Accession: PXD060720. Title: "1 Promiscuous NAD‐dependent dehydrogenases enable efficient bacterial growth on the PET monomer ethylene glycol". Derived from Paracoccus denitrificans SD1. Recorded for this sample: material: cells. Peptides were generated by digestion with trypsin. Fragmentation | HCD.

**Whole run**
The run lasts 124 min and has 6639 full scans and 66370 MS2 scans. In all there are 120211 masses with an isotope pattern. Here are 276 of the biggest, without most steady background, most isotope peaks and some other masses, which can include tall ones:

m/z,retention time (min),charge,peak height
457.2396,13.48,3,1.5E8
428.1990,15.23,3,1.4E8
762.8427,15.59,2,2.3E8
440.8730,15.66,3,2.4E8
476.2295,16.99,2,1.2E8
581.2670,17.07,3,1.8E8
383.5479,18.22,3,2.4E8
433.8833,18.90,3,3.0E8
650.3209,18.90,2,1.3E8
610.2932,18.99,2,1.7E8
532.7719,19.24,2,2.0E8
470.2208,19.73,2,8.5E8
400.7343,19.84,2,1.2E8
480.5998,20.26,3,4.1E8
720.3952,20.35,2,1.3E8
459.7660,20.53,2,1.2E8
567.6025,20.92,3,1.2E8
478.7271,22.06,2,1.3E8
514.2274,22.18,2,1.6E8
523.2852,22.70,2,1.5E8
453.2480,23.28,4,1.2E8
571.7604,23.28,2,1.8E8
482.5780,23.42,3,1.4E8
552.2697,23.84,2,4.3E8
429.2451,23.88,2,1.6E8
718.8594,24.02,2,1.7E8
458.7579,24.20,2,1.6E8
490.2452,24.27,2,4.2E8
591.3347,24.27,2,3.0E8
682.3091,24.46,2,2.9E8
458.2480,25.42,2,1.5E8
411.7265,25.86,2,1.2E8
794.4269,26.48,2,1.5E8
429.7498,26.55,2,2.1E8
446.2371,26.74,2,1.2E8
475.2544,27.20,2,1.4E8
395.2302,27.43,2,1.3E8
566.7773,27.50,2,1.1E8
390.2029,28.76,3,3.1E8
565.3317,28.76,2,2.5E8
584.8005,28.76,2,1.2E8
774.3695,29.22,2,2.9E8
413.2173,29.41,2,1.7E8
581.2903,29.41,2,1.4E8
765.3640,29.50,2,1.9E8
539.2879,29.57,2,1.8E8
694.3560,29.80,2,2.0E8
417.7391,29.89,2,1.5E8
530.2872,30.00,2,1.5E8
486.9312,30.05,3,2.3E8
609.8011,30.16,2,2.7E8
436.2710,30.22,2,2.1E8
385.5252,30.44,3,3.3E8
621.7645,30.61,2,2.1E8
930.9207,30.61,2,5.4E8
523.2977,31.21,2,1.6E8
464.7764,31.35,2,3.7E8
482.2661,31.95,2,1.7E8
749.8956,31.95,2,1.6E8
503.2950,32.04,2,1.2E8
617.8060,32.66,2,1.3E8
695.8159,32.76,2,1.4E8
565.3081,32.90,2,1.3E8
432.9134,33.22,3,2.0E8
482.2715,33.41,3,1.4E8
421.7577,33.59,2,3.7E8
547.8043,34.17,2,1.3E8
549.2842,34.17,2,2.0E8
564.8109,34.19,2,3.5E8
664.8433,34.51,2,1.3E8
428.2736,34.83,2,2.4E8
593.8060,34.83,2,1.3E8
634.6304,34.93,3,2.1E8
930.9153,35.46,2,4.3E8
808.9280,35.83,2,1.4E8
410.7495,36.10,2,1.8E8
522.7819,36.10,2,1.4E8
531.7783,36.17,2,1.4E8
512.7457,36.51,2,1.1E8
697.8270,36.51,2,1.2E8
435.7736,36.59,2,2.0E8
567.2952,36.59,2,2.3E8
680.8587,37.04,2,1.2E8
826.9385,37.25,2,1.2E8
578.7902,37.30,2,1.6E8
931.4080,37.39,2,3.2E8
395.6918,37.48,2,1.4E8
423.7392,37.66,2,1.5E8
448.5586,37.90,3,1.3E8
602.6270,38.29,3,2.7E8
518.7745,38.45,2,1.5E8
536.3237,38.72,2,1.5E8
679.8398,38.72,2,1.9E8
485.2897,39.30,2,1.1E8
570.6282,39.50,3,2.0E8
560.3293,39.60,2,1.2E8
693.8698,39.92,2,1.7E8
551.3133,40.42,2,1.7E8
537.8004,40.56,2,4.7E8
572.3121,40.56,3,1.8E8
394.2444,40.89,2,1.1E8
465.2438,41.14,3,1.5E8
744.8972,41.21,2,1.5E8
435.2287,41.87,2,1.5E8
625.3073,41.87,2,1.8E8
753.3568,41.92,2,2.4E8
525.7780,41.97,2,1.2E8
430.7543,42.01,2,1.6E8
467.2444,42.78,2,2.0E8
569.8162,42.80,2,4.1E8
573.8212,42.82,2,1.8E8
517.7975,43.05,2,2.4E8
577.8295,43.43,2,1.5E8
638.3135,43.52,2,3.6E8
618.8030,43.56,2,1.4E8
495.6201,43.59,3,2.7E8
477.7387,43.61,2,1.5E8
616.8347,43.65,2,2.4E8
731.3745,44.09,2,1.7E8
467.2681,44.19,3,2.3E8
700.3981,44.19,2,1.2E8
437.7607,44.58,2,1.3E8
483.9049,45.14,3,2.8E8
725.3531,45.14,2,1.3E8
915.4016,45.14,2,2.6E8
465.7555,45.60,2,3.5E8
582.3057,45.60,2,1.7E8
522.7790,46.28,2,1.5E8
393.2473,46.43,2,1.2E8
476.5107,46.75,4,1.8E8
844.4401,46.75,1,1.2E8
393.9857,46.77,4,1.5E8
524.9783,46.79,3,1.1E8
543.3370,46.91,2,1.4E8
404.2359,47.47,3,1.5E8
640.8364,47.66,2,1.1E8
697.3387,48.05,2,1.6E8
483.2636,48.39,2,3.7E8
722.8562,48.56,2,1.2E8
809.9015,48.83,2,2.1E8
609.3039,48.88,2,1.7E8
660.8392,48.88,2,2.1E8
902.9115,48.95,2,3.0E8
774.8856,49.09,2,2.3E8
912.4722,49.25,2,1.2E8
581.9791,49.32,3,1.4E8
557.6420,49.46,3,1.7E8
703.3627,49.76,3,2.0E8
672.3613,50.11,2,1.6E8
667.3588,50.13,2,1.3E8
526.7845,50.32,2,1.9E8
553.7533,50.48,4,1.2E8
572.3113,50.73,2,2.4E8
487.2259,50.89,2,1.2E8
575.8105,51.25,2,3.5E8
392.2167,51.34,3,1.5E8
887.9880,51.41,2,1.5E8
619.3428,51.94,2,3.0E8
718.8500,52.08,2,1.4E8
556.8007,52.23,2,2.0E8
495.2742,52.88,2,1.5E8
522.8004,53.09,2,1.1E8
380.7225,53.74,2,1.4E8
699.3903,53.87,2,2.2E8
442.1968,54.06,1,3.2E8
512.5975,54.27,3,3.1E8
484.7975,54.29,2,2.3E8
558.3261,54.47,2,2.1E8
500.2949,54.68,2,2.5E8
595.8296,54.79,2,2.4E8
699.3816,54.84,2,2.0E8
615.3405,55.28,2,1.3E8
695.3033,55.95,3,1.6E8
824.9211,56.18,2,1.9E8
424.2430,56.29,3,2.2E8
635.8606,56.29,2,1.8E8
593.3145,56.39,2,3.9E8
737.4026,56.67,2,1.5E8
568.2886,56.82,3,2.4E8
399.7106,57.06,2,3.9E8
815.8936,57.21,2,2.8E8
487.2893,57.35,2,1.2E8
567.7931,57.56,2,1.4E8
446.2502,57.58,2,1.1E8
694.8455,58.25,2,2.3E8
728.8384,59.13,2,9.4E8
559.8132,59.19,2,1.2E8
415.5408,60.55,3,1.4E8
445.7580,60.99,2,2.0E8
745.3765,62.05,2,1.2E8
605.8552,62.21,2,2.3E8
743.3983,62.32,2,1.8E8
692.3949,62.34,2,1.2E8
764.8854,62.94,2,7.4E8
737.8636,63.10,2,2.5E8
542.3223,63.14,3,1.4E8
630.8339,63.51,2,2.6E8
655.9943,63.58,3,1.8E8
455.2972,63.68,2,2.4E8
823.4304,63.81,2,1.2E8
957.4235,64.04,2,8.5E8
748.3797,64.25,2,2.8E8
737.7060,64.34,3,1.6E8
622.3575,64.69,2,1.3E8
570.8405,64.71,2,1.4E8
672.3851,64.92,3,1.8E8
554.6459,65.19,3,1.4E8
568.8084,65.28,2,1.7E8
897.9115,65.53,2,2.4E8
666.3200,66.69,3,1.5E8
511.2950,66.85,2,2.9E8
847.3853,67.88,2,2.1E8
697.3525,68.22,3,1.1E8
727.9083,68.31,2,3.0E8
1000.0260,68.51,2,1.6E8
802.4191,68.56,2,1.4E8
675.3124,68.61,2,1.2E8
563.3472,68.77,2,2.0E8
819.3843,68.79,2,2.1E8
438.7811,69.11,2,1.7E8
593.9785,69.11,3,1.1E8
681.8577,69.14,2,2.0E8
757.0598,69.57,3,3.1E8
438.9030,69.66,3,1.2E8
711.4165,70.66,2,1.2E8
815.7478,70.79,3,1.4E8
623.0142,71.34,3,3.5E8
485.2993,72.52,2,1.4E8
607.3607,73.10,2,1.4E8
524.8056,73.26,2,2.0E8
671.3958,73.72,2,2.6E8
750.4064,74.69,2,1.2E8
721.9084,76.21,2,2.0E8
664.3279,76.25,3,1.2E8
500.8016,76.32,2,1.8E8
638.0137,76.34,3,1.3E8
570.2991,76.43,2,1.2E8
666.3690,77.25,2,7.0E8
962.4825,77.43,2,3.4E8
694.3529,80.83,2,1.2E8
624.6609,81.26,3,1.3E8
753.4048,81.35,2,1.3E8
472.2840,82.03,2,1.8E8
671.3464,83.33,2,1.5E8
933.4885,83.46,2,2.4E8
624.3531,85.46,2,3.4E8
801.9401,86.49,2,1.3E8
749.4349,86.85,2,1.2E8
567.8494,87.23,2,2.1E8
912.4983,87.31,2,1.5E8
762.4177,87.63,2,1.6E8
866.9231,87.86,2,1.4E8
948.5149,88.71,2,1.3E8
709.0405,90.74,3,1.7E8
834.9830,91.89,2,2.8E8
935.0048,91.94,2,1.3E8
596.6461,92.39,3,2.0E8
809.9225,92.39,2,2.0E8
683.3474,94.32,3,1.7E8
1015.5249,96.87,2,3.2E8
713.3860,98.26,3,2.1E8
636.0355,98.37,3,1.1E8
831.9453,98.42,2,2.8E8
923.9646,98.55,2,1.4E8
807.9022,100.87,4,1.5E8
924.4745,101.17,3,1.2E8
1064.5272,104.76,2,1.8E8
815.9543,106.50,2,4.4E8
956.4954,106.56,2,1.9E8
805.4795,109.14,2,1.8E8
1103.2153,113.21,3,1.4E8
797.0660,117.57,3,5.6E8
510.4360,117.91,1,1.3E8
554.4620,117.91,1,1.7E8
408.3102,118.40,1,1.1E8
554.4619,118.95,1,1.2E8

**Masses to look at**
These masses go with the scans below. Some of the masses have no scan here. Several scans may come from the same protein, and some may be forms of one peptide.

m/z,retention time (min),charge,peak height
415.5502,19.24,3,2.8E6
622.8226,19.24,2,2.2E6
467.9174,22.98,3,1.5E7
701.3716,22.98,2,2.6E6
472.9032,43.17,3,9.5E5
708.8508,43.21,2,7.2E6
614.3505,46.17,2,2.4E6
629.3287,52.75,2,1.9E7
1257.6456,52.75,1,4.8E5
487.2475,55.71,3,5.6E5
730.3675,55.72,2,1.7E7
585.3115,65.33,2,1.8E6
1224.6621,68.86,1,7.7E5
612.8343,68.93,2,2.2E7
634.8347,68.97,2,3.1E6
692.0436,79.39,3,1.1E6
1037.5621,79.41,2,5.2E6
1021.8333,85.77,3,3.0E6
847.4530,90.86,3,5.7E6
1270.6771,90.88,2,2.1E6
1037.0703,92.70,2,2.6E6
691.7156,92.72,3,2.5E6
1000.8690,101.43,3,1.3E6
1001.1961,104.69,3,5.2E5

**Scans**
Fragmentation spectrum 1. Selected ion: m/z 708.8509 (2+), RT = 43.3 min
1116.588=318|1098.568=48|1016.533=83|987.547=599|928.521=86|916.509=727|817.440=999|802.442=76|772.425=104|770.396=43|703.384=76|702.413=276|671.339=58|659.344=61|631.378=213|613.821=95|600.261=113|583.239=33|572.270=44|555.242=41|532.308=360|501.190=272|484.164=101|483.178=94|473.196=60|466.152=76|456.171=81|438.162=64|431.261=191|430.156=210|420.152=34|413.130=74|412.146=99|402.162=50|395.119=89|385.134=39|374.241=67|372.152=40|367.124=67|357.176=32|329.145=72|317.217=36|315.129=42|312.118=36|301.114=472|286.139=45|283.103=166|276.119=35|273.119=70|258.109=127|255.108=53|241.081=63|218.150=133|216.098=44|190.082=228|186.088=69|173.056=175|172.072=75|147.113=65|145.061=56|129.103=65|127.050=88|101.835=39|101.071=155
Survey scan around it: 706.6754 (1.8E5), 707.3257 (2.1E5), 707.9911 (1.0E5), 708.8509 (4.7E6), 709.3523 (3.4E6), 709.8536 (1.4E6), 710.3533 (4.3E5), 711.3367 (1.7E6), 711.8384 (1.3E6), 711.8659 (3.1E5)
Peaks accounted for: 659.34 = y6, 772.43 = y7 +I, 928.52 = y9 +GV, 258.11 = b3 +AAD, 101.07 = imm Q
Possible sequences:
1) AADCQGVIDQAVAR	0.90

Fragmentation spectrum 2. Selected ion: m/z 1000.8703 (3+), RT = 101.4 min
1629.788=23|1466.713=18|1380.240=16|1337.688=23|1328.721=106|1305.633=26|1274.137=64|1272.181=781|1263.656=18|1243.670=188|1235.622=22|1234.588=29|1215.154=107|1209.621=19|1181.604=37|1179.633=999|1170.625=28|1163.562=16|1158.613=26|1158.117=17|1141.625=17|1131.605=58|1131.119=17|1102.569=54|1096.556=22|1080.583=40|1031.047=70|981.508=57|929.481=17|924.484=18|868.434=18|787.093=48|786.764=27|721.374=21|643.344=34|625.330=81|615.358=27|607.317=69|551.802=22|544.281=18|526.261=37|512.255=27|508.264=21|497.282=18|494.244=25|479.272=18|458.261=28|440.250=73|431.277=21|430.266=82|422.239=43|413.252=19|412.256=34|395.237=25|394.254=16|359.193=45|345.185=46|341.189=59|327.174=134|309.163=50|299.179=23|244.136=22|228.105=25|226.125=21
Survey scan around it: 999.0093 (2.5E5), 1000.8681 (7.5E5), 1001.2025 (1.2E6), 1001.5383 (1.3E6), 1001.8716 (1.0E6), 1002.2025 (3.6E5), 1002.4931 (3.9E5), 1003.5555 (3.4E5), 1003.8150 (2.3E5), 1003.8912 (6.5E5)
Peaks accounted for: 345.19 = y6²⁺, 1102.57 = y9 +REQ, 551.80 = y9²⁺, 924.48 = y16²⁺, 981.51 = y17²⁺ +N, 1031.05 = y18²⁺ +V, 1080.58 = y19²⁺ +V, 1131.12 = y20²⁺ +T, 1179.63 = y21²⁺ +P, 1215.15 = y22²⁺ +A, 1243.67 = y23²⁺ +G, 1272.18 = y24²⁺ +G, 1328.72 = y25²⁺ +I, 458.26 = b5, 643.34 = b8 +GGA, 1170.63 = y21-H2O²⁺, 1263.66 = y24-NH3²⁺, 440.25 = b5-H2O, 497.28 = b6-H2O, 625.33 = b8-H2O, 430.27 = a5, 359.19 = int(GSTI)
Possible sequences:
1) VGSTIGGAPTVVNGVVYVLDREQTGWAVR	0.90
Apparently also in the isolation window: NASVYEQLDLFGNVFER/2 at m/z 1000.99, with 868.43 = y7, 1209.62 = y10, 1337.69 = y11, 1629.79 = y13

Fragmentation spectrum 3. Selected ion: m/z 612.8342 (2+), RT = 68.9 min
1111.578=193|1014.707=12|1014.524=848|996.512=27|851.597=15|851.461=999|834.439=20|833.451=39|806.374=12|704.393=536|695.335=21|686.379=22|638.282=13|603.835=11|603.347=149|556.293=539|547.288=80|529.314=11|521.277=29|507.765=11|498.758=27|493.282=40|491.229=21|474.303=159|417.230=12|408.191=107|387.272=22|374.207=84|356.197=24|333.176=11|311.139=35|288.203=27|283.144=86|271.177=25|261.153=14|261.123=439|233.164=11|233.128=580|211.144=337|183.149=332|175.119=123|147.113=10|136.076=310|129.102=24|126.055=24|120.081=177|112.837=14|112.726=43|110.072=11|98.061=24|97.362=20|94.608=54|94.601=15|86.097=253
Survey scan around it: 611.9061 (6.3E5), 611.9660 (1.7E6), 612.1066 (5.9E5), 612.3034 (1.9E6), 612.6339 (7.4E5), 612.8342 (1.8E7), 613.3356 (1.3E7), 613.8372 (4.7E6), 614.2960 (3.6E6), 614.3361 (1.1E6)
Peaks accounted for: 175.12 = y1 +R, 288.20 = y2 +I, 387.27 = y3 +V, 474.30 = y4 +S, 603.35 = y5 +E, 704.39 = y6 +T, 851.46 = y7 +F, 1014.52 = y8 +Y, 507.77 = y8²⁺, 1111.58 = y9 +P, 556.29 = y9²⁺, 211.14 = b2 +LP, 374.21 = b3 +Y, 521.28 = b4 +F, 271.18 = y2-NH3, 686.38 = y6-H2O, 833.45 = y7-H2O, 834.44 = y7-NH3, 417.23 = y7-H2O²⁺, 996.51 = y8-H2O, 498.76 = y8-H2O²⁺, 547.29 = y9-H2O²⁺, 356.20 = b3-H2O, 183.15 = a2, 493.28 = a4, 603.84 = precursor-H2O²⁺, 233.13 = int(PY-CO), 261.12 = int(PY), 283.14 = int(YF-CO), 311.14 = int(YF), 408.19 = int(PYF), 638.28 = int(PYFTE), 86.10 = imm L/I, 120.08 = imm F, 136.08 = imm Y
Possible sequences:
1) LPYFTESVIR	0.99

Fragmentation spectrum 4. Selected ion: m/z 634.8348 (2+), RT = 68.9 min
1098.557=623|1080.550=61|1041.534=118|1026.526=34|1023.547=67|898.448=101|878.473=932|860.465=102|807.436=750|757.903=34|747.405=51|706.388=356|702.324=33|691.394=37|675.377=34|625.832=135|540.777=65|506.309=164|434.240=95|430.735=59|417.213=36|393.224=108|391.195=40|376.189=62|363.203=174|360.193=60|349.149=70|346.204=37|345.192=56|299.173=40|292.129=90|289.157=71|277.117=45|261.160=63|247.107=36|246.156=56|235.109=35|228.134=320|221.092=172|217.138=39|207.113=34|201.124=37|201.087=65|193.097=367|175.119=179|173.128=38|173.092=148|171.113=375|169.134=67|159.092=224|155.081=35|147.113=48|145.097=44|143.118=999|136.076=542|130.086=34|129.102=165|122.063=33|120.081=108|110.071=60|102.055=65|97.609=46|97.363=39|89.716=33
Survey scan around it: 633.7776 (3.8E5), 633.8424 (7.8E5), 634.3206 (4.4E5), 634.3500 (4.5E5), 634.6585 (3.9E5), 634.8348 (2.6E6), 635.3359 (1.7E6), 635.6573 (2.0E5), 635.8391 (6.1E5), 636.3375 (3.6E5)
Peaks accounted for: 175.12 = y1 +R, 246.16 = y2 +A, 393.22 = y3 +F, 506.31 = y4 +L, 706.39 = y6 +AE, 807.44 = y7 +T, 878.47 = y8 +A, 1041.53 = y9 +Y, 1098.56 = y10 +G, 171.11 = b2 +GI, 228.13 = b3 +G, 391.20 = b4 +Y, 860.47 = y8-H2O, 430.74 = y8-H2O²⁺, 1080.55 = y10-H2O, 540.78 = y10-H2O²⁺, 143.12 = a2, 363.20 = a4, 625.83 = precursor-H2O²⁺, 145.10 = int(AT-CO), 155.08 = int(AT-H2O), 173.09 = int(AT), 193.10 = int(GY-CO), 201.09 = int(AE), 207.11 = int(YA-CO), 221.09 = int(GY), 235.11 = int(YA), 261.16 = int(LF), 292.13 = int(GYA), 102.06 = imm E, 120.08 = imm F, 136.08 = imm Y
Possible sequences:
1) GIGYATAELFAR	0.99

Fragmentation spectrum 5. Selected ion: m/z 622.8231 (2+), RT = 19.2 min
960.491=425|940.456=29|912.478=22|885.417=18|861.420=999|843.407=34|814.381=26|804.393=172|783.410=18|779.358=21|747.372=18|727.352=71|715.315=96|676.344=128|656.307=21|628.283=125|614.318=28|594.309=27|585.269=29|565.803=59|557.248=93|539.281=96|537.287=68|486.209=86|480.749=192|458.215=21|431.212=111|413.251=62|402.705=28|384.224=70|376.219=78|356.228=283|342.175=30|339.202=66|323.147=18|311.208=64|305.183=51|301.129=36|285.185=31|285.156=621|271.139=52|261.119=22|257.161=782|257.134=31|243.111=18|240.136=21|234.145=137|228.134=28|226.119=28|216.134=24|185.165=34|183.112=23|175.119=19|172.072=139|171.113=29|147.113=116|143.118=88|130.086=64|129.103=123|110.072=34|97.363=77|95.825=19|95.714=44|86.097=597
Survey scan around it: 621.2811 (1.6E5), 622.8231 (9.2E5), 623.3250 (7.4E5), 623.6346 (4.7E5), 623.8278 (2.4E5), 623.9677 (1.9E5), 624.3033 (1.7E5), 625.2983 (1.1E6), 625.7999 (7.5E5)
Peaks accounted for: 147.11 = y1 +K, 234.15 = y2 +S, 305.18 = y3 +A, 376.22 = y4 +A, 539.28 = y5 +Y, 676.34 = y6 +H, 747.37 = y7 +A, 804.39 = y8 +G, 402.71 = y8²⁺, 861.42 = y9 +G, 431.21 = y9²⁺, 960.49 = y10 +V, 480.75 = y10²⁺, 537.29 = y11²⁺ +L, 565.80 = y12²⁺ +G, 594.31 = y13²⁺ +G, 172.07 = b3 +GGG, 285.16 = b4 +L, 384.22 = b5 +V, 940.46 = b11, 129.10 = y1-H2O, 130.09 = y1-NH3, 216.13 = y2-H2O, 843.41 = y9-H2O, 257.16 = a4, 356.23 = a5, 614.32 = precursor-NH3²⁺, 143.12 = int(GL-CO), 171.11 = int(GL), 228.13 = int(GGL), 301.13 = int(HY), 323.15 = int(GGAH), 86.10 = imm L/I, 110.07 = imm H
Possible sequences:
1) GGGLVGGAHYAASK	0.99

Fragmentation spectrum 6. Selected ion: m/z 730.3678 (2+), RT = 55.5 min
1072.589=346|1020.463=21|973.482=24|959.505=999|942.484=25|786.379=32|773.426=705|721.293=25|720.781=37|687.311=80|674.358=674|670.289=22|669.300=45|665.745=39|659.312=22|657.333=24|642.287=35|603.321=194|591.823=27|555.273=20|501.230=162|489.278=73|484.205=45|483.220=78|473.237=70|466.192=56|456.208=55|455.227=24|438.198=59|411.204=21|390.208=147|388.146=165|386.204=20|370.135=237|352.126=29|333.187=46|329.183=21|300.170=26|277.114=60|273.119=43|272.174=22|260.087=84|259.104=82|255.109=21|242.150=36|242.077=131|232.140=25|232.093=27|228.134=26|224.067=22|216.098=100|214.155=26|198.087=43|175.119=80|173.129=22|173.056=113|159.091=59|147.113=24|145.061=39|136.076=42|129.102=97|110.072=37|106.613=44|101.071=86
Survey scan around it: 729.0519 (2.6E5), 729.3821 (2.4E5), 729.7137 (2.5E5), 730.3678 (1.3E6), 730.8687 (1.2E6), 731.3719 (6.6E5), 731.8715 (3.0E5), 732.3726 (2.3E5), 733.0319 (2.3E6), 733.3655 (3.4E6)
Peaks accounted for: 175.12 = y1 +R, 333.19 = y3 +GT, 390.21 = y4 +G, 489.28 = y5 +V, 603.32 = y6 +N, 674.36 = y7 +A, 773.43 = y8 +V, 959.51 = y9 +W, 1072.59 = y10 +L, 173.06 = b2 +DG, 260.09 = b3 +S, 388.15 = b4 +Q, 501.23 = b5 +L, 687.31 = b6 +W, 786.38 = b7 +V, 657.33 = y7-NH3, 942.48 = y9-NH3, 591.82 = y11-H2O²⁺, 242.08 = b3-H2O, 370.14 = b4-H2O, 483.22 = b5-H2O, 484.21 = b5-NH3, 669.30 = b6-H2O, 670.29 = b6-NH3, 145.06 = a2, 232.09 = a3, 473.24 = a5, 659.31 = a6, 198.09 = int(SQ-H2O), 214.16 = int(QL-CO), 216.10 = int(SQ), 242.15 = int(QL), 255.11 = int(GSQ-H2O), 272.17 = int(LW-CO), 273.12 = int(GSQ), 300.17 = int(LW), 329.18 = int(SQL), 386.20 = int(GSQL), 101.07 = imm Q, 159.09 = imm W
Possible sequences:
1) DGSQLWVANVGGTR	0.99

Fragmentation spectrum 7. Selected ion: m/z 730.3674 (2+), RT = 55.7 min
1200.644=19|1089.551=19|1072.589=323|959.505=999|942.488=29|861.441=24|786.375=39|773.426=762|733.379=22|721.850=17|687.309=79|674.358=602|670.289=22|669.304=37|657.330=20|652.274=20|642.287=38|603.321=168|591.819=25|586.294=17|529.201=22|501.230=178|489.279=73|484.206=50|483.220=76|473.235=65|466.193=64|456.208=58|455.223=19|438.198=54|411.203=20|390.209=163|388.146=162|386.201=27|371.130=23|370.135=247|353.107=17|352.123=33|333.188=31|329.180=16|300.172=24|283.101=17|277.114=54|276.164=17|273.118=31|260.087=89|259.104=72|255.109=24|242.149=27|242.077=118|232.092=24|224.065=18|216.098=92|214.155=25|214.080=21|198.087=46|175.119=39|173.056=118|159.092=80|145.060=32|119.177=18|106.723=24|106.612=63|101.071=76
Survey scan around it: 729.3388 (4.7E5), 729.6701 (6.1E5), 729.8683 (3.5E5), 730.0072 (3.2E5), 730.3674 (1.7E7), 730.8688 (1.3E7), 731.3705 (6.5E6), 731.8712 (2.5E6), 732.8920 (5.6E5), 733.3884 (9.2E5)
Same precursor as scan 6 and at about the same time. The peaks in common include that scan's y3, y4, y5, y6, y7, y8, y9 and y10.
Peaks accounted for: 175.12 = y1 +R, 276.16 = y2 +T, 333.19 = y3 +G, 390.21 = y4 +G, 489.28 = y5 +V, 603.32 = y6 +N, 674.36 = y7 +A, 773.43 = y8 +V, 959.51 = y9 +W, 1072.59 = y10 +L, 1200.64 = y11 +Q, 173.06 = b2 +DG, 260.09 = b3 +S, 388.15 = b4 +Q, 501.23 = b5 +L, 687.31 = b6 +W, 786.38 = b7 +V, 586.29 = y6-NH3, 657.33 = y7-NH3, 591.82 = y11-H2O²⁺, 242.08 = b3-H2O, 370.14 = b4-H2O, 483.22 = b5-H2O, 484.21 = b5-NH3, 669.30 = b6-H2O, 670.29 = b6-NH3, 145.06 = a2, 232.09 = a3, 473.24 = a5, 721.85 = precursor-NH3²⁺, 198.09 = int(SQ-H2O), 214.16 = int(QL-CO), 216.10 = int(SQ), 242.15 = int(QL), 255.11 = int(GSQ-H2O), 273.12 = int(GSQ), 300.17 = int(LW), 329.18 = int(SQL), 386.20 = int(GSQL), 101.07 = imm Q, 159.09 = imm W
Possible sequences:
1) DGSQLWVANVGGTR	0.99

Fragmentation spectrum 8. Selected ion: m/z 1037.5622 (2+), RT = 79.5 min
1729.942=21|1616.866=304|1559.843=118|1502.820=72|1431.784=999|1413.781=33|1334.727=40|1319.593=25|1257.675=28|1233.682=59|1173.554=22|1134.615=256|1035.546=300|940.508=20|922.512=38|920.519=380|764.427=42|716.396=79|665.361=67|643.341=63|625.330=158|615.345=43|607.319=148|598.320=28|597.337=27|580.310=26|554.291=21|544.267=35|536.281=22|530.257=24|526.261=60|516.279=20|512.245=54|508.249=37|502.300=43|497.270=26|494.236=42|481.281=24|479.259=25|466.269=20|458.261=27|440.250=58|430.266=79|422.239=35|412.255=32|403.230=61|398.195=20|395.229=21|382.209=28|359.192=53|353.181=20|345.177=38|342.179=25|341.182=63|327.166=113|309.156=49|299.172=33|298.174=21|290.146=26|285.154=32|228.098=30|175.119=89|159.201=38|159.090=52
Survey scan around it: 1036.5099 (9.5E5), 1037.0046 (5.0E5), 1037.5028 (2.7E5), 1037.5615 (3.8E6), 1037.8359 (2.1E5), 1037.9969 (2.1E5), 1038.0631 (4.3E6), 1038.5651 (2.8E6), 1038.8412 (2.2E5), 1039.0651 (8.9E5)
Against scan 2, the neutral mass is about 926.48 Da lighter. The peaks in common include scan 2's b5 and b8. Shifted by that mass, divided by the ion's charge: that scan's y21²⁺ to 716.40 (y13²⁺ here).
Peaks accounted for: 175.12 = y1 +R, 290.15 = y2 +D, 403.23 = y3 +L, 502.30 = y4 +V, 665.36 = y5 +Y, 764.43 = y6 +V, 920.52 = y8 +GV, 1035.55 = y9 +N[+0.9840], 1134.62 = y10 +V, 1233.68 = y11 +V, 1334.73 = y12 +T, 1431.78 = y13 +P, 716.40 = y13²⁺, 1502.82 = y14 +A, 1559.84 = y15 +G, 1616.87 = y16 +G, 1729.94 = y17 +I, 345.18 = b4, 458.26 = b5 +I, 643.34 = b8 +GGA, 940.51 = b11 +PTV, 1413.78 = y13-H2O, 327.17 = b4-H2O, 440.25 = b5-H2O, 497.27 = b6-H2O, 554.29 = b7-H2O, 625.33 = b8-H2O, 430.27 = a5, 615.35 = a8, 298.17 = int(PTV), 299.17 = int(IGGA), 359.19 = int(GSTI)
Possible sequences:
1) VGSTIGGAPTVVN[+0.9840]GVVYVLDR	0.99

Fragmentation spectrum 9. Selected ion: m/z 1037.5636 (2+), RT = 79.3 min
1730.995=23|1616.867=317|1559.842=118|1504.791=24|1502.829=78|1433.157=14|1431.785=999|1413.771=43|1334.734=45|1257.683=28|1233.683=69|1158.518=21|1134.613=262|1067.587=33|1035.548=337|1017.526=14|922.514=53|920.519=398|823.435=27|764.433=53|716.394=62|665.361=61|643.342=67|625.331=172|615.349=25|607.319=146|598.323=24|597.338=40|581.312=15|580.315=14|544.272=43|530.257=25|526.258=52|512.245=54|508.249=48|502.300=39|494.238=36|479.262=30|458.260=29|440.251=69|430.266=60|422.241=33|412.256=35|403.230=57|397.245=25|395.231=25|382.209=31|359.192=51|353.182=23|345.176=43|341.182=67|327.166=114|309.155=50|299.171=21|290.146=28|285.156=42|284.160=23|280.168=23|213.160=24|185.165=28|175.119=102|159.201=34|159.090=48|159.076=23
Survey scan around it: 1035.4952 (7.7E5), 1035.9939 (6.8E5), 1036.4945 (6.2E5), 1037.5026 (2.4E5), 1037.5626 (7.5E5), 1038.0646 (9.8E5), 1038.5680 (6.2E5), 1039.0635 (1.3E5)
Same precursor as scan 8 and at about the same time. Shared peaks include scan 8's y10, y11, y12, y13, y13²⁺, y14, y15 and y16.
Peaks accounted for: 175.12 = y1 +R, 290.15 = y2 +D, 403.23 = y3 +L, 502.30 = y4 +V, 665.36 = y5 +Y, 764.43 = y6 +V, 920.52 = y8 +GV, 1035.55 = y9 +N[+0.9840], 1134.61 = y10 +V, 1233.68 = y11 +V, 1334.73 = y12 +T, 1431.79 = y13 +P, 716.39 = y13²⁺, 1502.83 = y14 +A, 1559.84 = y15 +G, 1616.87 = y16 +G, 345.18 = b4, 458.26 = b5 +I, 643.34 = b8 +GGA, 1413.77 = y13-H2O, 327.17 = b4-H2O, 440.25 = b5-H2O, 625.33 = b8-H2O, 823.44 = b10-H2O, 430.27 = a5, 615.35 = a8, 185.17 = int(VL-CO), 213.16 = int(VL), 299.17 = int(IGGA), 359.19 = int(GSTI), 397.25 = int(PTVV)
Possible sequences:
1) VGSTIGGAPTVVN[+0.9840]GVVYVLDR	0.99

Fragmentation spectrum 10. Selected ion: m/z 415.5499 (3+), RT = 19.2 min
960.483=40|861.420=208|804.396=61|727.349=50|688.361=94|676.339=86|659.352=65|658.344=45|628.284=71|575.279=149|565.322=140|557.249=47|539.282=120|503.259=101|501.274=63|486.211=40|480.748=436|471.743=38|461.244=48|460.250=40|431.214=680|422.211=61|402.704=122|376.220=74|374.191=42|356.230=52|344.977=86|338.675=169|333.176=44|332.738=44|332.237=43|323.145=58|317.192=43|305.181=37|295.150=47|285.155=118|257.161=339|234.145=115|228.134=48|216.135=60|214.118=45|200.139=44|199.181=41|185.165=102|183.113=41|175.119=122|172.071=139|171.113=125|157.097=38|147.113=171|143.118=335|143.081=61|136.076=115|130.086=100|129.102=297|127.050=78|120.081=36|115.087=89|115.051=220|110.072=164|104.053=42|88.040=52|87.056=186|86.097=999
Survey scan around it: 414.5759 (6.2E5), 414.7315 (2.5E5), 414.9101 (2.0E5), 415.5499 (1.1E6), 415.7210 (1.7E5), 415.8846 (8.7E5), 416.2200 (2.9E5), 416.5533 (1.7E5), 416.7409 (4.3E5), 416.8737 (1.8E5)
The same neutral mass as scan 5, in a different charge state and at about the same time. Shared peaks include scan 5's y5, y6, y8, y8²⁺, y9, y9²⁺, y10 and y10²⁺.
Peaks accounted for: 147.11 = y1 +K, 234.15 = y2 +S, 305.18 = y3 +A, 376.22 = y4 +A, 539.28 = y5 +Y, 676.34 = y6 +H, 338.68 = y6²⁺, 374.19 = y7²⁺ +A, 804.40 = y8 +G, 402.70 = y8²⁺, 861.42 = y9 +G, 431.21 = y9²⁺, 960.48 = y10 +V, 480.75 = y10²⁺, 115.05 = b2 +GG, 172.07 = b3 +G, 285.16 = b4 +L, 129.10 = y1-H2O, 130.09 = y1-NH3, 216.14 = y2-H2O, 422.21 = y9-H2O²⁺, 471.74 = y10-H2O²⁺, 87.06 = a2, 257.16 = a4, 115.09 = int(AA-CO), 143.08 = int(AA), 143.12 = int(GL-CO), 157.10 = int(VG), 171.11 = int(GL), 214.12 = int(VGG), 228.13 = int(GGL), 323.15 = int(GGAH), 86.10 = imm L/I, 110.07 = imm H, 136.08 = imm Y
Possible sequences:
1) GGGLVGGAHYAASK	0.99

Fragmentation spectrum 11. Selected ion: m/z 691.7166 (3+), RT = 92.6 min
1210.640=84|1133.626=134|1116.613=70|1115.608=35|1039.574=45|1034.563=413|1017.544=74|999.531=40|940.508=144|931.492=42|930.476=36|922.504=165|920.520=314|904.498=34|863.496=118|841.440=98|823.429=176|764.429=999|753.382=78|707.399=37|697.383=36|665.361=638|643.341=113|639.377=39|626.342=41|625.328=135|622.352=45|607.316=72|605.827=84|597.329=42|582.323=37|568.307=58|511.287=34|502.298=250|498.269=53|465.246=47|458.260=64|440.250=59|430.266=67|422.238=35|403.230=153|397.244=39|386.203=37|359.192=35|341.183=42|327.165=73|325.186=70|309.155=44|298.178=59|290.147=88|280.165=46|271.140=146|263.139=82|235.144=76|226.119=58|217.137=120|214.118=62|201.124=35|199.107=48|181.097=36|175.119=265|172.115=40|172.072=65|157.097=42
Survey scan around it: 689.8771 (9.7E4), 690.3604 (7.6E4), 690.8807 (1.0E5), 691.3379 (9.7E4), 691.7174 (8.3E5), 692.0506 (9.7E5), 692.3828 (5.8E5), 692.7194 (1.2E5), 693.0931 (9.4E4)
Against scan 8, the neutral mass is about 0.98 Da lighter. The peaks in common include that scan's b11, y1, y2, y3, y4, y5, y6 and y8. Moved by the same mass: that scan's y9 to 1034.56, y10 to 1133.63.
Peaks accounted for: 175.12 = y1 +R, 290.15 = y2 +D, 403.23 = y3 +L, 502.30 = y4 +V, 665.36 = y5 +Y, 764.43 = y6 +V, 863.50 = y7 +V, 920.52 = y8 +G, 1034.56 = y9 +N, 1133.63 = y10 +V, 157.10 = b2 +VG, 458.26 = b5 +STI, 643.34 = b8 +GGA, 841.44 = b10 +PT, 940.51 = b11 +V, 1039.57 = b12 +V, 1210.64 = b14 +NG, 386.20 = y3-NH3, 1017.54 = y9-NH3, 1116.61 = y10-NH3, 226.12 = b3-H2O, 327.17 = b4-H2O, 440.25 = b5-H2O, 625.33 = b8-H2O, 823.43 = b10-H2O, 922.50 = b11-H2O, 430.27 = a5, 172.07 = int(NG), 181.10 = int(PT-H2O), 199.11 = int(PT), 201.12 = int(TV), 214.12 = int(VN), 235.14 = int(VY-CO), 263.14 = int(VY), 271.14 = int(VNG), 280.17 = int(PTV-H2O), 298.18 = int(PTV), 359.19 = int(GSTI), 397.24 = int(PTVV), 511.29 = int(PTVVN), 568.31 = int(PTVVNG)
Possible sequences:
1) VGSTIGGAPTVVNGVVYVLDR	0.99

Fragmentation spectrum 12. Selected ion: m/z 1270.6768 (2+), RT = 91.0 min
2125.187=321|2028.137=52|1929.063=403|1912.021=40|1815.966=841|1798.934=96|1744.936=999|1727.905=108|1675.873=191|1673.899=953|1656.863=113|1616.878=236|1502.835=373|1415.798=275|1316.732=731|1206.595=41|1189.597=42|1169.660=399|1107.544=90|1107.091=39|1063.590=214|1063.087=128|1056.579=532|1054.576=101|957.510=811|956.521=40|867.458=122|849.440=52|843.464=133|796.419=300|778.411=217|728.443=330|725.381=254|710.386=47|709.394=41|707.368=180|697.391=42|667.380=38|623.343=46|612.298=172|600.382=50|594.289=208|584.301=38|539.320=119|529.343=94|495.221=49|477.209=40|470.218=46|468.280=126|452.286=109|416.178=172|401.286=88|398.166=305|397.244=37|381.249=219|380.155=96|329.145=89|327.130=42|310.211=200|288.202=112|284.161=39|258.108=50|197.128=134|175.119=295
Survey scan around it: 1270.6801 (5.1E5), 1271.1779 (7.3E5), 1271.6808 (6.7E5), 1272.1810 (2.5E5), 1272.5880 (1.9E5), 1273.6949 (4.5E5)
Peaks accounted for: 175.12 = y1 +R, 288.20 = y2 +I, 401.29 = y3 +L, 529.34 = y4 +Q, 600.38 = y5 +A, 728.44 = y6 +Q, 843.46 = y7 +D, 957.51 = y8 +N, 1056.58 = y9 +V, 1169.66 = y10 +L, 1316.73 = y11 +F, 1415.80 = y12 +V, 1502.84 = y13 +S, 1616.88 = y14 +N, 1673.90 = y15 +G, 1744.94 = y16 +A, 1815.97 = y17 +A, 1929.06 = y18 +L, 2028.14 = y19 +V, 2125.19 = y20 +P, 1063.09 = y20²⁺, 258.11 = b3 +EGA, 329.15 = b4 +A, 416.18 = b5 +S, 612.30 = b7 +PV, 725.38 = b8 +L, 796.42 = b9 +A, 867.46 = b10 +A, 1656.86 = y15-NH3, 1727.91 = y16-NH3, 1798.93 = y17-NH3, 1912.02 = y18-NH3, 956.52 = y18-NH3²⁺, 1054.58 = y20-NH3²⁺, 398.17 = b5-H2O, 495.22 = b6-H2O, 594.29 = b7-H2O, 707.37 = b8-H2O, 778.41 = b9-H2O, 849.44 = b10-H2O, 1107.54 = b13-H2O, 584.30 = a7, 697.39 = a8, 197.13 = int(PV), 284.16 = int(SPV), 310.21 = int(PVL), 381.25 = int(PVLA), 397.24 = int(SPVL), 452.29 = int(PVLAA), 1063.59 = y20²⁺ iso1
Possible sequences:
1) EGAASPVLAAGNSVFLVNDQAQLIR	0.99

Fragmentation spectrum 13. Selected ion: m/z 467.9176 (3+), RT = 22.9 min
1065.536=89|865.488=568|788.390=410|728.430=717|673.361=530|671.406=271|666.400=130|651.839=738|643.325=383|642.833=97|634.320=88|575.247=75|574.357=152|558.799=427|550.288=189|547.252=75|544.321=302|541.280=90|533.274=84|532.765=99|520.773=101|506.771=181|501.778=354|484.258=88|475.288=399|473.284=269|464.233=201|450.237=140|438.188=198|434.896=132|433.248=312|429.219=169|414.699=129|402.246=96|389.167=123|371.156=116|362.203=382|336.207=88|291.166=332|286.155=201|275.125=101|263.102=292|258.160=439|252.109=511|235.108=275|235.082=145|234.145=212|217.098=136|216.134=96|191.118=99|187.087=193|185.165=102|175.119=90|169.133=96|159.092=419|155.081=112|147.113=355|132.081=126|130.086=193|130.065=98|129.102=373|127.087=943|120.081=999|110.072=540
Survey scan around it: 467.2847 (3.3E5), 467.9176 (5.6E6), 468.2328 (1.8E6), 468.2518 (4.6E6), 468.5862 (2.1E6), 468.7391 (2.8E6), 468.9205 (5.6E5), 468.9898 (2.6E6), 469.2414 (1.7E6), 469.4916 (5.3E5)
Peaks accounted for: 147.11 = y1 +K, 234.15 = y2 +S, 291.17 = y3 +G, 362.20 = y4 +A, 475.29 = y5 +L, 574.36 = y6 +V, 671.41 = y7 +P, 336.21 = y7²⁺, 728.43 = y8 +G, 865.49 = y9 +H, 433.25 = y9²⁺, 501.78 = y10²⁺ +H, 558.80 = y11²⁺ +N, 651.84 = y12²⁺ +W, 434.90 = y12³⁺, 286.16 = b2 +VW, 414.70 = b7²⁺, 464.23 = b8²⁺ +V, 520.77 = b9²⁺ +L, 129.10 = y1-H2O, 130.09 = y1-NH3, 216.13 = y2-H2O, 550.29 = y11-NH3²⁺, 642.83 = y12-H2O²⁺, 643.33 = y12-NH3²⁺, 258.16 = a2, 127.09 = int(GP-CO), 155.08 = int(GP), 252.11 = int(NH), 275.13 = int(HH), 389.17 = int(NHH), 438.19 = int(WNH), 575.25 = int(WNHH), 110.07 = imm H, 159.09 = imm W
Possible sequences:
1) VWNHHGPVLAGSK	0.99

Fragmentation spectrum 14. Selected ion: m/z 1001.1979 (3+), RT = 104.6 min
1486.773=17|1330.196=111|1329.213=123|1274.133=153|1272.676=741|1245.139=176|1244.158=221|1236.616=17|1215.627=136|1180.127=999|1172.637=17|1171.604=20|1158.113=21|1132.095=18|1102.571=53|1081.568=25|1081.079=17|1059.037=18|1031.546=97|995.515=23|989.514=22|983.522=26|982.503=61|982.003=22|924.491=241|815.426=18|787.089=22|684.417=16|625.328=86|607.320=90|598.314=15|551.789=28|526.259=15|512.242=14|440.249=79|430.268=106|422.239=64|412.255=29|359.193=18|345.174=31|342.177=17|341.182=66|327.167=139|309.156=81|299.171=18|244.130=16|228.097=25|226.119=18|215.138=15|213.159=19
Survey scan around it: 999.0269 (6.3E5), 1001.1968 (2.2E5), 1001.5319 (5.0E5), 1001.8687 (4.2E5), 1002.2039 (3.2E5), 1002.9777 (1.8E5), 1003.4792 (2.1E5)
Relative to scan 2, this peptide measures about 0.98 Da heavier. The peaks in common include that scan's y9, y9²⁺ and y16²⁺. Moved by the same mass, divided by the ion's charge: that scan's y17²⁺ to 982.00, y18²⁺ to 1031.55, y19²⁺ to 1081.08, y21²⁺ to 1180.13, y22²⁺ to 1215.63.
Peaks accounted for: 1102.57 = y9, 551.79 = y9²⁺, 924.49 = y16²⁺, 982.00 = y17²⁺ +N[+0.9840], 1031.55 = y18²⁺ +V, 1081.08 = y19²⁺ +V, 1180.13 = y21²⁺ +PT, 1215.63 = y22²⁺ +A, 1244.16 = y23²⁺ +G, 1272.68 = y24²⁺ +G, 1329.21 = y25²⁺ +I, 244.13 = b3 +VGS, 345.17 = b4 +T, 1171.60 = y21-NH3²⁺, 226.12 = b3-H2O, 327.17 = b4-H2O, 440.25 = b5-H2O, 625.33 = b8-H2O, 995.52 = precursor-NH3³⁺, 213.16 = int(VL), 215.14 = int(TI), 299.17 = int(IGGA), 359.19 = int(GSTI)
Possible sequences:
1) VGSTIGGAPTVVN[+0.9840]GVVYVLDREQTGWAVR	0.90

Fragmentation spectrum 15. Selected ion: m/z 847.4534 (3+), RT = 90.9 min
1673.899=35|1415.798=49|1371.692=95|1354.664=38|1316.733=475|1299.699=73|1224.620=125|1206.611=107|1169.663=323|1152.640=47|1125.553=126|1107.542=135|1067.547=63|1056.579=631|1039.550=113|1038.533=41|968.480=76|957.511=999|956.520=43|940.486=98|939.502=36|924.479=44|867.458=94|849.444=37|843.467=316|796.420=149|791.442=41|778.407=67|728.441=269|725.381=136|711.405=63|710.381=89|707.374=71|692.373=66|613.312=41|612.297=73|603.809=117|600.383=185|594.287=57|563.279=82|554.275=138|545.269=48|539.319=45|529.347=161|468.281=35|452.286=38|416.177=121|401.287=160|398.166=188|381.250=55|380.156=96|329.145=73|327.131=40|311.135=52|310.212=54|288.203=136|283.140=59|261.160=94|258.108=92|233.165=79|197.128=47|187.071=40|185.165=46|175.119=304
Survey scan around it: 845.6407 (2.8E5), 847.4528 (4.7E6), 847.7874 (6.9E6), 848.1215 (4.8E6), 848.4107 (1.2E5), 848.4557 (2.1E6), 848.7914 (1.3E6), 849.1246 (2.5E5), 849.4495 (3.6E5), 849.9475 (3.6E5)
The same neutral mass as scan 12, in a different charge state and at about the same time. The peaks in common include scan 12's y6, y7, y8, y9, y10, y11, y12 and y15.
Peaks accounted for: 175.12 = y1 +R, 288.20 = y2 +I, 401.29 = y3 +L, 529.35 = y4 +Q, 600.38 = y5 +A, 728.44 = y6 +Q, 843.47 = y7 +D, 957.51 = y8 +N, 1056.58 = y9 +V, 1169.66 = y10 +L, 1316.73 = y11 +F, 1415.80 = y12 +V, 1673.90 = y15 +GNS, 187.07 = b2 +EG, 258.11 = b3 +A, 329.15 = b4 +A, 416.18 = b5 +S, 612.30 = b7 +PV, 725.38 = b8 +L, 796.42 = b9 +A, 867.46 = b10 +A, 924.48 = b11 +G, 1125.55 = b13 +NS, 1224.62 = b14 +V, 1371.69 = b15 +F, 939.50 = y8-H2O, 940.49 = y8-NH3, 1039.55 = y9-NH3, 1152.64 = y10-NH3, 1299.70 = y11-NH3, 956.52 = y18-NH3²⁺, 311.14 = b4-H2O, 398.17 = b5-H2O, 594.29 = b7-H2O, 707.37 = b8-H2O, 778.41 = b9-H2O, 849.44 = b10-H2O, 1107.54 = b13-H2O, 1206.61 = b14-H2O, 1354.66 = b15-NH3, 197.13 = int(PV), 233.17 = int(FL-CO), 261.16 = int(FL), 310.21 = int(PVL), 381.25 = int(PVLA), 452.29 = int(PVLAA)
Possible sequences:
1) EGAASPVLAAGNSVFLVNDQAQLIR	0.99

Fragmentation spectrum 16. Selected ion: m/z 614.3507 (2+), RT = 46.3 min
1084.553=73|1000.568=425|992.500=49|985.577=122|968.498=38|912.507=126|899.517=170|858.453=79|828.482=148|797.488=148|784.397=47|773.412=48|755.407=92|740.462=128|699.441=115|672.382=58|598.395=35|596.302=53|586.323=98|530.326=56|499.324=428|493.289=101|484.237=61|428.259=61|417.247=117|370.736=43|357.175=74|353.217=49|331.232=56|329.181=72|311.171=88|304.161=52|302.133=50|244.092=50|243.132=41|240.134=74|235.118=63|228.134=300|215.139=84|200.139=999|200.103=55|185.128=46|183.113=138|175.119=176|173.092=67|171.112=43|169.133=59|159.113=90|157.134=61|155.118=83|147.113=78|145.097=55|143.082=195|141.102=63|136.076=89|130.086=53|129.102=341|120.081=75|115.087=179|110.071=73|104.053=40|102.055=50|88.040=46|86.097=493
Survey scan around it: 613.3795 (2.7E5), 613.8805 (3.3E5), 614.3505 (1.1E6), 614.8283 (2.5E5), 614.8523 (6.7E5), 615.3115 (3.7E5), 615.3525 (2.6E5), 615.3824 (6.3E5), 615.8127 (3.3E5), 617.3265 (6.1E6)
Peaks accounted for: 147.11 = y1 +K, 331.23 = y3 +AL, 499.32 = y5 +PA, 598.40 = y6 +V, 699.44 = y7 +T, 828.48 = y8 +E, 899.52 = y9 +A, 1000.57 = y10 +T, 228.13 = b2 +NI, 329.18 = b3 +T, 968.50 = b10, 129.10 = y1-H2O, 130.09 = y1-NH3, 311.17 = b3-H2O, 200.14 = a2, 115.09 = int(AA-CO), 143.08 = int(AA), 145.10 = int(TA-CO), 157.13 = int(AL-CO), 173.09 = int(TA), 185.13 = int(AL), 215.14 = int(IT), 240.13 = int(PAA), 302.13 = int(TAE), 353.22 = int(PAAL), 86.10 = imm L/I, 102.06 = imm E
Possible sequences:
1) NITAETVPAALK	0.99

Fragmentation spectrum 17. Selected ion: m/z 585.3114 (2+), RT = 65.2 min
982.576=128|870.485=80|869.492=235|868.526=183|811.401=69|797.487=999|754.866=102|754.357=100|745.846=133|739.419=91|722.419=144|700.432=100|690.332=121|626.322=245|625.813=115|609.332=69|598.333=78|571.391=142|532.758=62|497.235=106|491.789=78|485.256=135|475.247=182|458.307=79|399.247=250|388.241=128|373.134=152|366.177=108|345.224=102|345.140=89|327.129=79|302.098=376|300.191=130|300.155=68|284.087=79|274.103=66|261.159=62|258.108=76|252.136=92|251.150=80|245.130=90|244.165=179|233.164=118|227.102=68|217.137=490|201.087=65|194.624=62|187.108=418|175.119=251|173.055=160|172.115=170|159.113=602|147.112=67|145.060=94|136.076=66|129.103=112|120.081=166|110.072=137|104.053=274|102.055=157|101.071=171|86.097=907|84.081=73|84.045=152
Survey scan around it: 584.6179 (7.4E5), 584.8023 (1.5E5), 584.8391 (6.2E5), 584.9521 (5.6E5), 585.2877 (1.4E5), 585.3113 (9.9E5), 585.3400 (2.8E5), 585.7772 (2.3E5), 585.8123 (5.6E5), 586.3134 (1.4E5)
Peaks accounted for: 175.12 = y1 +R, 345.22 = y3 +GL, 458.31 = y4 +L, 571.39 = y5 +L, 700.43 = y6 +E, 797.49 = y7 +P, 399.25 = y7²⁺, 868.53 = y8 +A, 173.06 = b2 +N[+0.9840]G, 302.10 = b3 +E, 373.13 = b4 +A, 284.09 = b3-H2O, 145.06 = a2, 274.10 = a3, 345.14 = a4, 258.11 = int(GEA), 84.05 = imm E-H2O, 86.10 = imm L/I, 102.06 = imm E
Possible sequences:
1) N[+0.9840]GEAPELLGLR	0.98

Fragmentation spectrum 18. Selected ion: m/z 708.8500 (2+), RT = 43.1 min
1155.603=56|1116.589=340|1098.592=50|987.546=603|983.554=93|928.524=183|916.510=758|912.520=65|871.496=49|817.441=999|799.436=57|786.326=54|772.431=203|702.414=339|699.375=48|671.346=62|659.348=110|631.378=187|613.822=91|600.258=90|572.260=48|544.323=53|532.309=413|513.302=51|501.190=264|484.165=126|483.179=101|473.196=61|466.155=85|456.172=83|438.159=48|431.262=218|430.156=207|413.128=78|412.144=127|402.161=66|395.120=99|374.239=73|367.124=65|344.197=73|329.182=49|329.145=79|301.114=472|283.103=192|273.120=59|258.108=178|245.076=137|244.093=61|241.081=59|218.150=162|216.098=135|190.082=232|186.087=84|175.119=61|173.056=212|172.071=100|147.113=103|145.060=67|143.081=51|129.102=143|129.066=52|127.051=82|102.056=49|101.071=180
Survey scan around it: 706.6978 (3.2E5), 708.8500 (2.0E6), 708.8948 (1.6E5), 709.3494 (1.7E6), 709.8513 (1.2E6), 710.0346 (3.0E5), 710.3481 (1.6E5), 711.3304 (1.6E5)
Same precursor as scan 1 and at about the same time. Recurring here: scan 1's b3, y6, y7 and y9.
Peaks accounted for: 175.12 = y1 +R, 544.32 = y5, 659.35 = y6 +D, 772.43 = y7 +I, 871.50 = y8 +V, 928.52 = y9 +G, 143.08 = b2 +AA, 258.11 = b3 +D, 101.07 = imm Q
Possible sequences:
1) AADCQGVIDQAVAR	0.90
Apparently also in the isolation window: GKGEVLSQLAGDED/2 at m/z 709.34, with 799.44 = b8, 912.52 = b9, 983.55 = b10, 1155.60 = b12

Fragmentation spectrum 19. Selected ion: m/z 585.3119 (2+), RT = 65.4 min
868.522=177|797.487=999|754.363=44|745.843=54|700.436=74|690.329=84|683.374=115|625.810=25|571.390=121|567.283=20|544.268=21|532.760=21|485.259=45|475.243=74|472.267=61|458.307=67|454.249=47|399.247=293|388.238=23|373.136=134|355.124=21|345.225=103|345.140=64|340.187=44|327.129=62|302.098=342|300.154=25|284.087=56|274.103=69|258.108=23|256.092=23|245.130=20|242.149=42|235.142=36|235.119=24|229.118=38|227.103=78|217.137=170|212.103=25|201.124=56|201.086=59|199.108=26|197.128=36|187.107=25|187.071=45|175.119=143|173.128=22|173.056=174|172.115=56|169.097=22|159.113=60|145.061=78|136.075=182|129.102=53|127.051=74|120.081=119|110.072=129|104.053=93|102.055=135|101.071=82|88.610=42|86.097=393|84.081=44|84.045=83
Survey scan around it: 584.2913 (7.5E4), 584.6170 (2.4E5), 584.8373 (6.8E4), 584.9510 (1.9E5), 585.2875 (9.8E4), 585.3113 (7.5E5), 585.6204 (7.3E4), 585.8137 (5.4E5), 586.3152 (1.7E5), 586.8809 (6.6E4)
The same precursor as scan 17 and at about the same time. The peaks in common include that scan's y1, y3, y4, y5, y6, y7, y7²⁺ and y8.
Peaks accounted for: 175.12 = y1 +R, 345.23 = y3 +GL, 458.31 = y4 +L, 571.39 = y5 +L, 700.44 = y6 +E, 797.49 = y7 +P, 399.25 = y7²⁺, 868.52 = y8 +A, 173.06 = b2 +N[+0.9840]G, 302.10 = b3 +E, 373.14 = b4 +A, 284.09 = b3-H2O, 355.12 = b4-H2O, 145.06 = a2, 274.10 = a3, 345.14 = a4, 169.10 = int(AP), 187.07 = int(GE), 199.11 = int(PE-CO), 201.09 = int(EA), 227.10 = int(PE), 258.11 = int(GEA), 340.19 = int(PEL), 84.05 = imm E-H2O, 86.10 = imm L/I, 102.06 = imm E
Possible sequences:
1) N[+0.9840]GEAPELLGLR	0.98

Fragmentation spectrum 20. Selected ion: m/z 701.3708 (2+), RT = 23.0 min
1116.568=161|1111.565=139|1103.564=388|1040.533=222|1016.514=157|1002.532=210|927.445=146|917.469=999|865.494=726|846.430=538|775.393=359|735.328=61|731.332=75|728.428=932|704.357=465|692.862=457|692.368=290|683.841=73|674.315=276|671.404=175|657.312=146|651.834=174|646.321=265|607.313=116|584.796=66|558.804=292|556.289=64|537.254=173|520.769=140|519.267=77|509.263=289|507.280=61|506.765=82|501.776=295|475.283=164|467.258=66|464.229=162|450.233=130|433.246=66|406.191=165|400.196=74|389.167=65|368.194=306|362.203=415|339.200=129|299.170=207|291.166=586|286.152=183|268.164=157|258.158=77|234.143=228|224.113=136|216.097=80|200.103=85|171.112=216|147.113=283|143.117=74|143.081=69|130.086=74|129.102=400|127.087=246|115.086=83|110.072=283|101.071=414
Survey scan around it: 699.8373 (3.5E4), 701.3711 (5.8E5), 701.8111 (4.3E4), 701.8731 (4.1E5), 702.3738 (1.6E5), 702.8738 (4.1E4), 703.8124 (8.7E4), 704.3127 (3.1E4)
Same neutral mass as scan 13, in a different charge state and at about the same time. The peaks in common include that scan's y5, y7, y8, y9, y9²⁺, y10²⁺, y11²⁺ and y12²⁺.
Peaks accounted for: 147.11 = y1 +K, 234.14 = y2 +S, 291.17 = y3 +G, 362.20 = y4 +A, 475.28 = y5 +L, 671.40 = y7 +PV, 728.43 = y8 +G, 865.49 = y9 +H, 433.25 = y9²⁺, 1002.53 = y10 +H, 501.78 = y10²⁺, 1116.57 = y11 +N, 558.80 = y11²⁺, 651.83 = y12²⁺ +W, 286.15 = b2 +VW, 400.20 = b3 +N, 537.25 = b4 +H, 674.32 = b5 +H, 731.33 = b6 +G, 927.45 = b8 +PV, 464.23 = b8²⁺, 1040.53 = b9 +L, 520.77 = b9²⁺, 1111.57 = b10 +A, 556.29 = b10²⁺, 584.80 = b11²⁺ +G, 129.10 = y1-H2O, 130.09 = y1-NH3, 406.19 = b7-NH3²⁺, 258.16 = a2, 646.32 = a5, 692.37 = precursor-H2O²⁺, 692.86 = precursor-NH3²⁺, 216.10 = int(AGS), 389.17 = int(NHH), 110.07 = imm H
Possible sequences:
1) VWNHHGPVLAGSK	0.99

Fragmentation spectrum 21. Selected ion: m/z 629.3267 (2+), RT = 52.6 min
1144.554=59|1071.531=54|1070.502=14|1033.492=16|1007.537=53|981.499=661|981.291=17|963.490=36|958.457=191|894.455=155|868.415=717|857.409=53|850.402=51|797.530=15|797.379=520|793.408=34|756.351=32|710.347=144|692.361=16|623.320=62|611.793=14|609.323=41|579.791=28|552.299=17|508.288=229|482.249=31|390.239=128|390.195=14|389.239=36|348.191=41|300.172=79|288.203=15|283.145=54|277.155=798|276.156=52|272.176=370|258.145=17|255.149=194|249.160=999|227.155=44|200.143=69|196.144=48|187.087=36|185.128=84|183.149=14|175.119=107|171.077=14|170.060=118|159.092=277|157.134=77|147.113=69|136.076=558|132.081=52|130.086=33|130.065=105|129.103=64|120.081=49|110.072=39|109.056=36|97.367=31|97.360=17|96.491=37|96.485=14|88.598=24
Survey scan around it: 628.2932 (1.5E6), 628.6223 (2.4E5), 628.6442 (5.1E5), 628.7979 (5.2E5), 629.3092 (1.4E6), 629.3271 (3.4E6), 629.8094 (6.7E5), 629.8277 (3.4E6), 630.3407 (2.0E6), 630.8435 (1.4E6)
Peaks accounted for: 175.12 = y1 +R, 288.20 = y2 +L, 508.29 = y4 +GY, 623.32 = y5 +D, 710.35 = y6 +S, 797.38 = y7 +S, 868.42 = y8 +A, 981.50 = y9 +L, 1144.55 = y10 +Y, 277.16 = b2 +LY, 390.24 = b3 +L, 850.40 = y8-H2O, 963.49 = y9-H2O, 482.25 = y9-H2O²⁺, 249.16 = a2, 157.13 = int(LA-CO), 185.13 = int(LA), 348.19 = int(YLA), 136.08 = imm Y
Possible sequences:
1) LYLASSDGYLR	0.99

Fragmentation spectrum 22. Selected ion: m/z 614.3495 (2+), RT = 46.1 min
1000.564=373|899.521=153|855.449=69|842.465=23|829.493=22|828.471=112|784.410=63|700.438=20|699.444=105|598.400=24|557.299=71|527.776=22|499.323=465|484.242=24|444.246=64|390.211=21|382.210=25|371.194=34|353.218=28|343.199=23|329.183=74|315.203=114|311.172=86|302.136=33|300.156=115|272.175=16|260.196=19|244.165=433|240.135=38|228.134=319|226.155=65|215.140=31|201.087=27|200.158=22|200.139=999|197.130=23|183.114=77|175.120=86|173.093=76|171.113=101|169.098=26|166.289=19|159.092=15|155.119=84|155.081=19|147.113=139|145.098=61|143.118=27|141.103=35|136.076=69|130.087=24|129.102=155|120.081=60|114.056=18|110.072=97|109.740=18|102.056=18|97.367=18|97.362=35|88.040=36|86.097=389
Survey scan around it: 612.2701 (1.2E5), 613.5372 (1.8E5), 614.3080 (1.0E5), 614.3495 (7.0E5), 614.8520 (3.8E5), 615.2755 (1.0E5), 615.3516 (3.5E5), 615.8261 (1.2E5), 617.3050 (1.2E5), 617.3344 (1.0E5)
Same precursor as scan 16 and at about the same time. Recurring here: that scan's b3, y1, y5, y6, y7, y8, y9 and y10.
Peaks accounted for: 147.11 = y1 +K, 260.20 = y2 +L, 499.32 = y5 +PAA, 598.40 = y6 +V, 699.44 = y7 +T, 828.47 = y8 +E, 899.52 = y9 +A, 1000.56 = y10 +T, 228.13 = b2 +NI, 329.18 = b3 +T, 129.10 = y1-H2O, 130.09 = y1-NH3, 311.17 = b3-H2O, 382.21 = b4-H2O, 200.14 = a2, 141.10 = int(PA-CO), 145.10 = int(TA-CO), 155.08 = int(TA-H2O), 169.10 = int(PA), 173.09 = int(TA), 197.13 = int(VP), 201.09 = int(AE), 215.14 = int(IT), 240.14 = int(PAA), 302.14 = int(TAE), 353.22 = int(PAAL), 86.10 = imm L/I, 102.06 = imm E
Possible sequences:
1) NITAETVPAALK	0.99

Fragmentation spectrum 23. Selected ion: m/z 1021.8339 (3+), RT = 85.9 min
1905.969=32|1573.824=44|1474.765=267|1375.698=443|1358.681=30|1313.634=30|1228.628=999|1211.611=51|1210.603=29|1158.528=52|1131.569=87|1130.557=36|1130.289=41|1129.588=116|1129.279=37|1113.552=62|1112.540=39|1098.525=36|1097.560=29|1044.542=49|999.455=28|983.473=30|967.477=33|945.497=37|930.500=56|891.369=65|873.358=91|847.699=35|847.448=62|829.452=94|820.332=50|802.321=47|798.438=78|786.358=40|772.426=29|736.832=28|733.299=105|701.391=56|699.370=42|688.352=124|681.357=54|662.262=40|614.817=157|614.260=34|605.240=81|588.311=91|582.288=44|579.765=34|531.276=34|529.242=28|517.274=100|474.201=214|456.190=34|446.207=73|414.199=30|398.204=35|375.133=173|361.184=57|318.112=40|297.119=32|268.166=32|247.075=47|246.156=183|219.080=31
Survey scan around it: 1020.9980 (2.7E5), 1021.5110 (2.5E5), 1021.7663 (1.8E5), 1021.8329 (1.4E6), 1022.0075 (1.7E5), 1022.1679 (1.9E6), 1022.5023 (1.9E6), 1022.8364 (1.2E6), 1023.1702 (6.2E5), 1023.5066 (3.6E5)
Peaks accounted for: 246.16 = y2 +AR, 361.18 = y3 +D, 517.27 = y5 +GV, 588.31 = y6 +A, 701.39 = y7 +L, 772.43 = y8 +A, 829.45 = y9 +G, 930.50 = y10 +T, 1044.54 = y11 +N, 1131.57 = y12 +S, 1228.63 = y13 +P, 614.82 = y13²⁺, 1375.70 = y14 +F, 688.35 = y14²⁺, 1474.77 = y15 +V, 1573.82 = y16 +V, 1905.97 = y20, 247.08 = b2 +DM, 318.11 = b3 +A, 375.13 = b4 +G, 474.20 = b5 +V, 605.24 = b6 +M, 662.26 = b7 +G, 733.30 = b8 +A, 820.33 = b9 +S, 891.37 = b10 +A, 1158.53 = b13 +PAV, 1211.61 = y13-NH3, 1358.68 = y14-NH3, 456.19 = b5-H2O, 802.32 = b9-H2O, 873.36 = b10-H2O, 219.08 = a2, 446.21 = a5, 268.17 = int(PAV)
Possible sequences:
1) DMAGVMGASAPAVSGSTVVFPSNTGALAGVDAR	0.99

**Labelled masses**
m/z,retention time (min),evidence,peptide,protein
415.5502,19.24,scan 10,GGGLVGGAHYAASK,Short-chain dehydrogenase/reductase SDR (A1AYG8)
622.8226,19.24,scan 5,GGGLVGGAHYAASK,Short-chain dehydrogenase/reductase SDR (A1AYG8)
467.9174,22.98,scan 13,VWNHHGPVLAGSK,Pyrrolo-quinoline quinone (A1B4R9)
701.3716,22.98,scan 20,VWNHHGPVLAGSK,Pyrrolo-quinoline quinone (A1B4R9)
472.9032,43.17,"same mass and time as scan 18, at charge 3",AADCQGVIDQAVAR,Short-chain dehydrogenase/reductase SDR (A1AYG8)
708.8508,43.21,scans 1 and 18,AADCQGVIDQAVAR,Short-chain dehydrogenase/reductase SDR (A1AYG8)
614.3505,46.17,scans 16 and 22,NITAETVPAALK,Short-chain dehydrogenase/reductase SDR (A1AYG8)
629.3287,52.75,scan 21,LYLASSDGYLR,Pyrrolo-quinoline quinone (A1B4R9)
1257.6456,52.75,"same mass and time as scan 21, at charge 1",LYLASSDGYLR,Pyrrolo-quinoline quinone (A1B4R9)
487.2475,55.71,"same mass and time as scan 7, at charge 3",DGSQLWVANVGGTR,Pyrrolo-quinoline quinone (A1B4R9)
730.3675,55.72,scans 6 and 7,DGSQLWVANVGGTR,Pyrrolo-quinoline quinone (A1B4R9)
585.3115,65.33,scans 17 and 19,N[+0.9840]GEAPELLGLR,Short-chain dehydrogenase/reductase SDR (A1AYG8)
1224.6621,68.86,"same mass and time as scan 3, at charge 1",LPYFTESVIR,Pyrrolo-quinoline quinone (A1B4R9)
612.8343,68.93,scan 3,LPYFTESVIR,Pyrrolo-quinoline quinone (A1B4R9)
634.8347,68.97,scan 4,GIGYATAELFAR,Short-chain dehydrogenase/reductase SDR (A1AYG8)
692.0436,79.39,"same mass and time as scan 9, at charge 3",VGSTIGGAPTVVN[+0.9840]GVVYVLDR,Pyrrolo-quinoline quinone (A1B4R9)
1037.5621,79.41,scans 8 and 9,VGSTIGGAPTVVN[+0.9840]GVVYVLDR,Pyrrolo-quinoline quinone (A1B4R9)
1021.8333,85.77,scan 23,DMAGVMGASAPAVSGSTVVFPSNTGALAGVDAR,Pyrrolo-quinoline quinone (A1B4R9)
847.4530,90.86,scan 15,EGAASPVLAAGNSVFLVNDQAQLIR,Pyrrolo-quinoline quinone (A1B4R9)
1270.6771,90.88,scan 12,EGAASPVLAAGNSVFLVNDQAQLIR,Pyrrolo-quinoline quinone (A1B4R9)
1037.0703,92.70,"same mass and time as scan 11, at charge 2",VGSTIGGAPTVVNGVVYVLDR,Pyrrolo-quinoline quinone (A1B4R9)
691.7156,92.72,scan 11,VGSTIGGAPTVVNGVVYVLDR,Pyrrolo-quinoline quinone (A1B4R9)
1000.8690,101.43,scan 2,VGSTIGGAPTVVNGVVYVLDREQTGWAVR,Pyrrolo-quinoline quinone (A1B4R9)
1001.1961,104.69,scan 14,VGSTIGGAPTVVN[+0.9840]GVVYVLDREQTGWAVR,Pyrrolo-quinoline quinone (A1B4R9)

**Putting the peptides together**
- Scans 1, 4, 5, 10, 16, 17, 18, 19 and 22: 5 peptides of Short-chain dehydrogenase/reductase SDR (Pden_0196, A1AYG8). These scans cover residues 2-13, 34-45, 73-83, 89-102 and 170-183 of its 273 residues.
- Scans 2, 3, 6, 7, 8, 9, 11, 12, 13, 14, 15, 20, 21 and 23: 8 peptides of Pyrrolo-quinoline quinone (Pden_2426, A1B4R9). These scans cover residues 186-214, 229-275, 322-346, 360-369 and 374-397 of its 440 residues.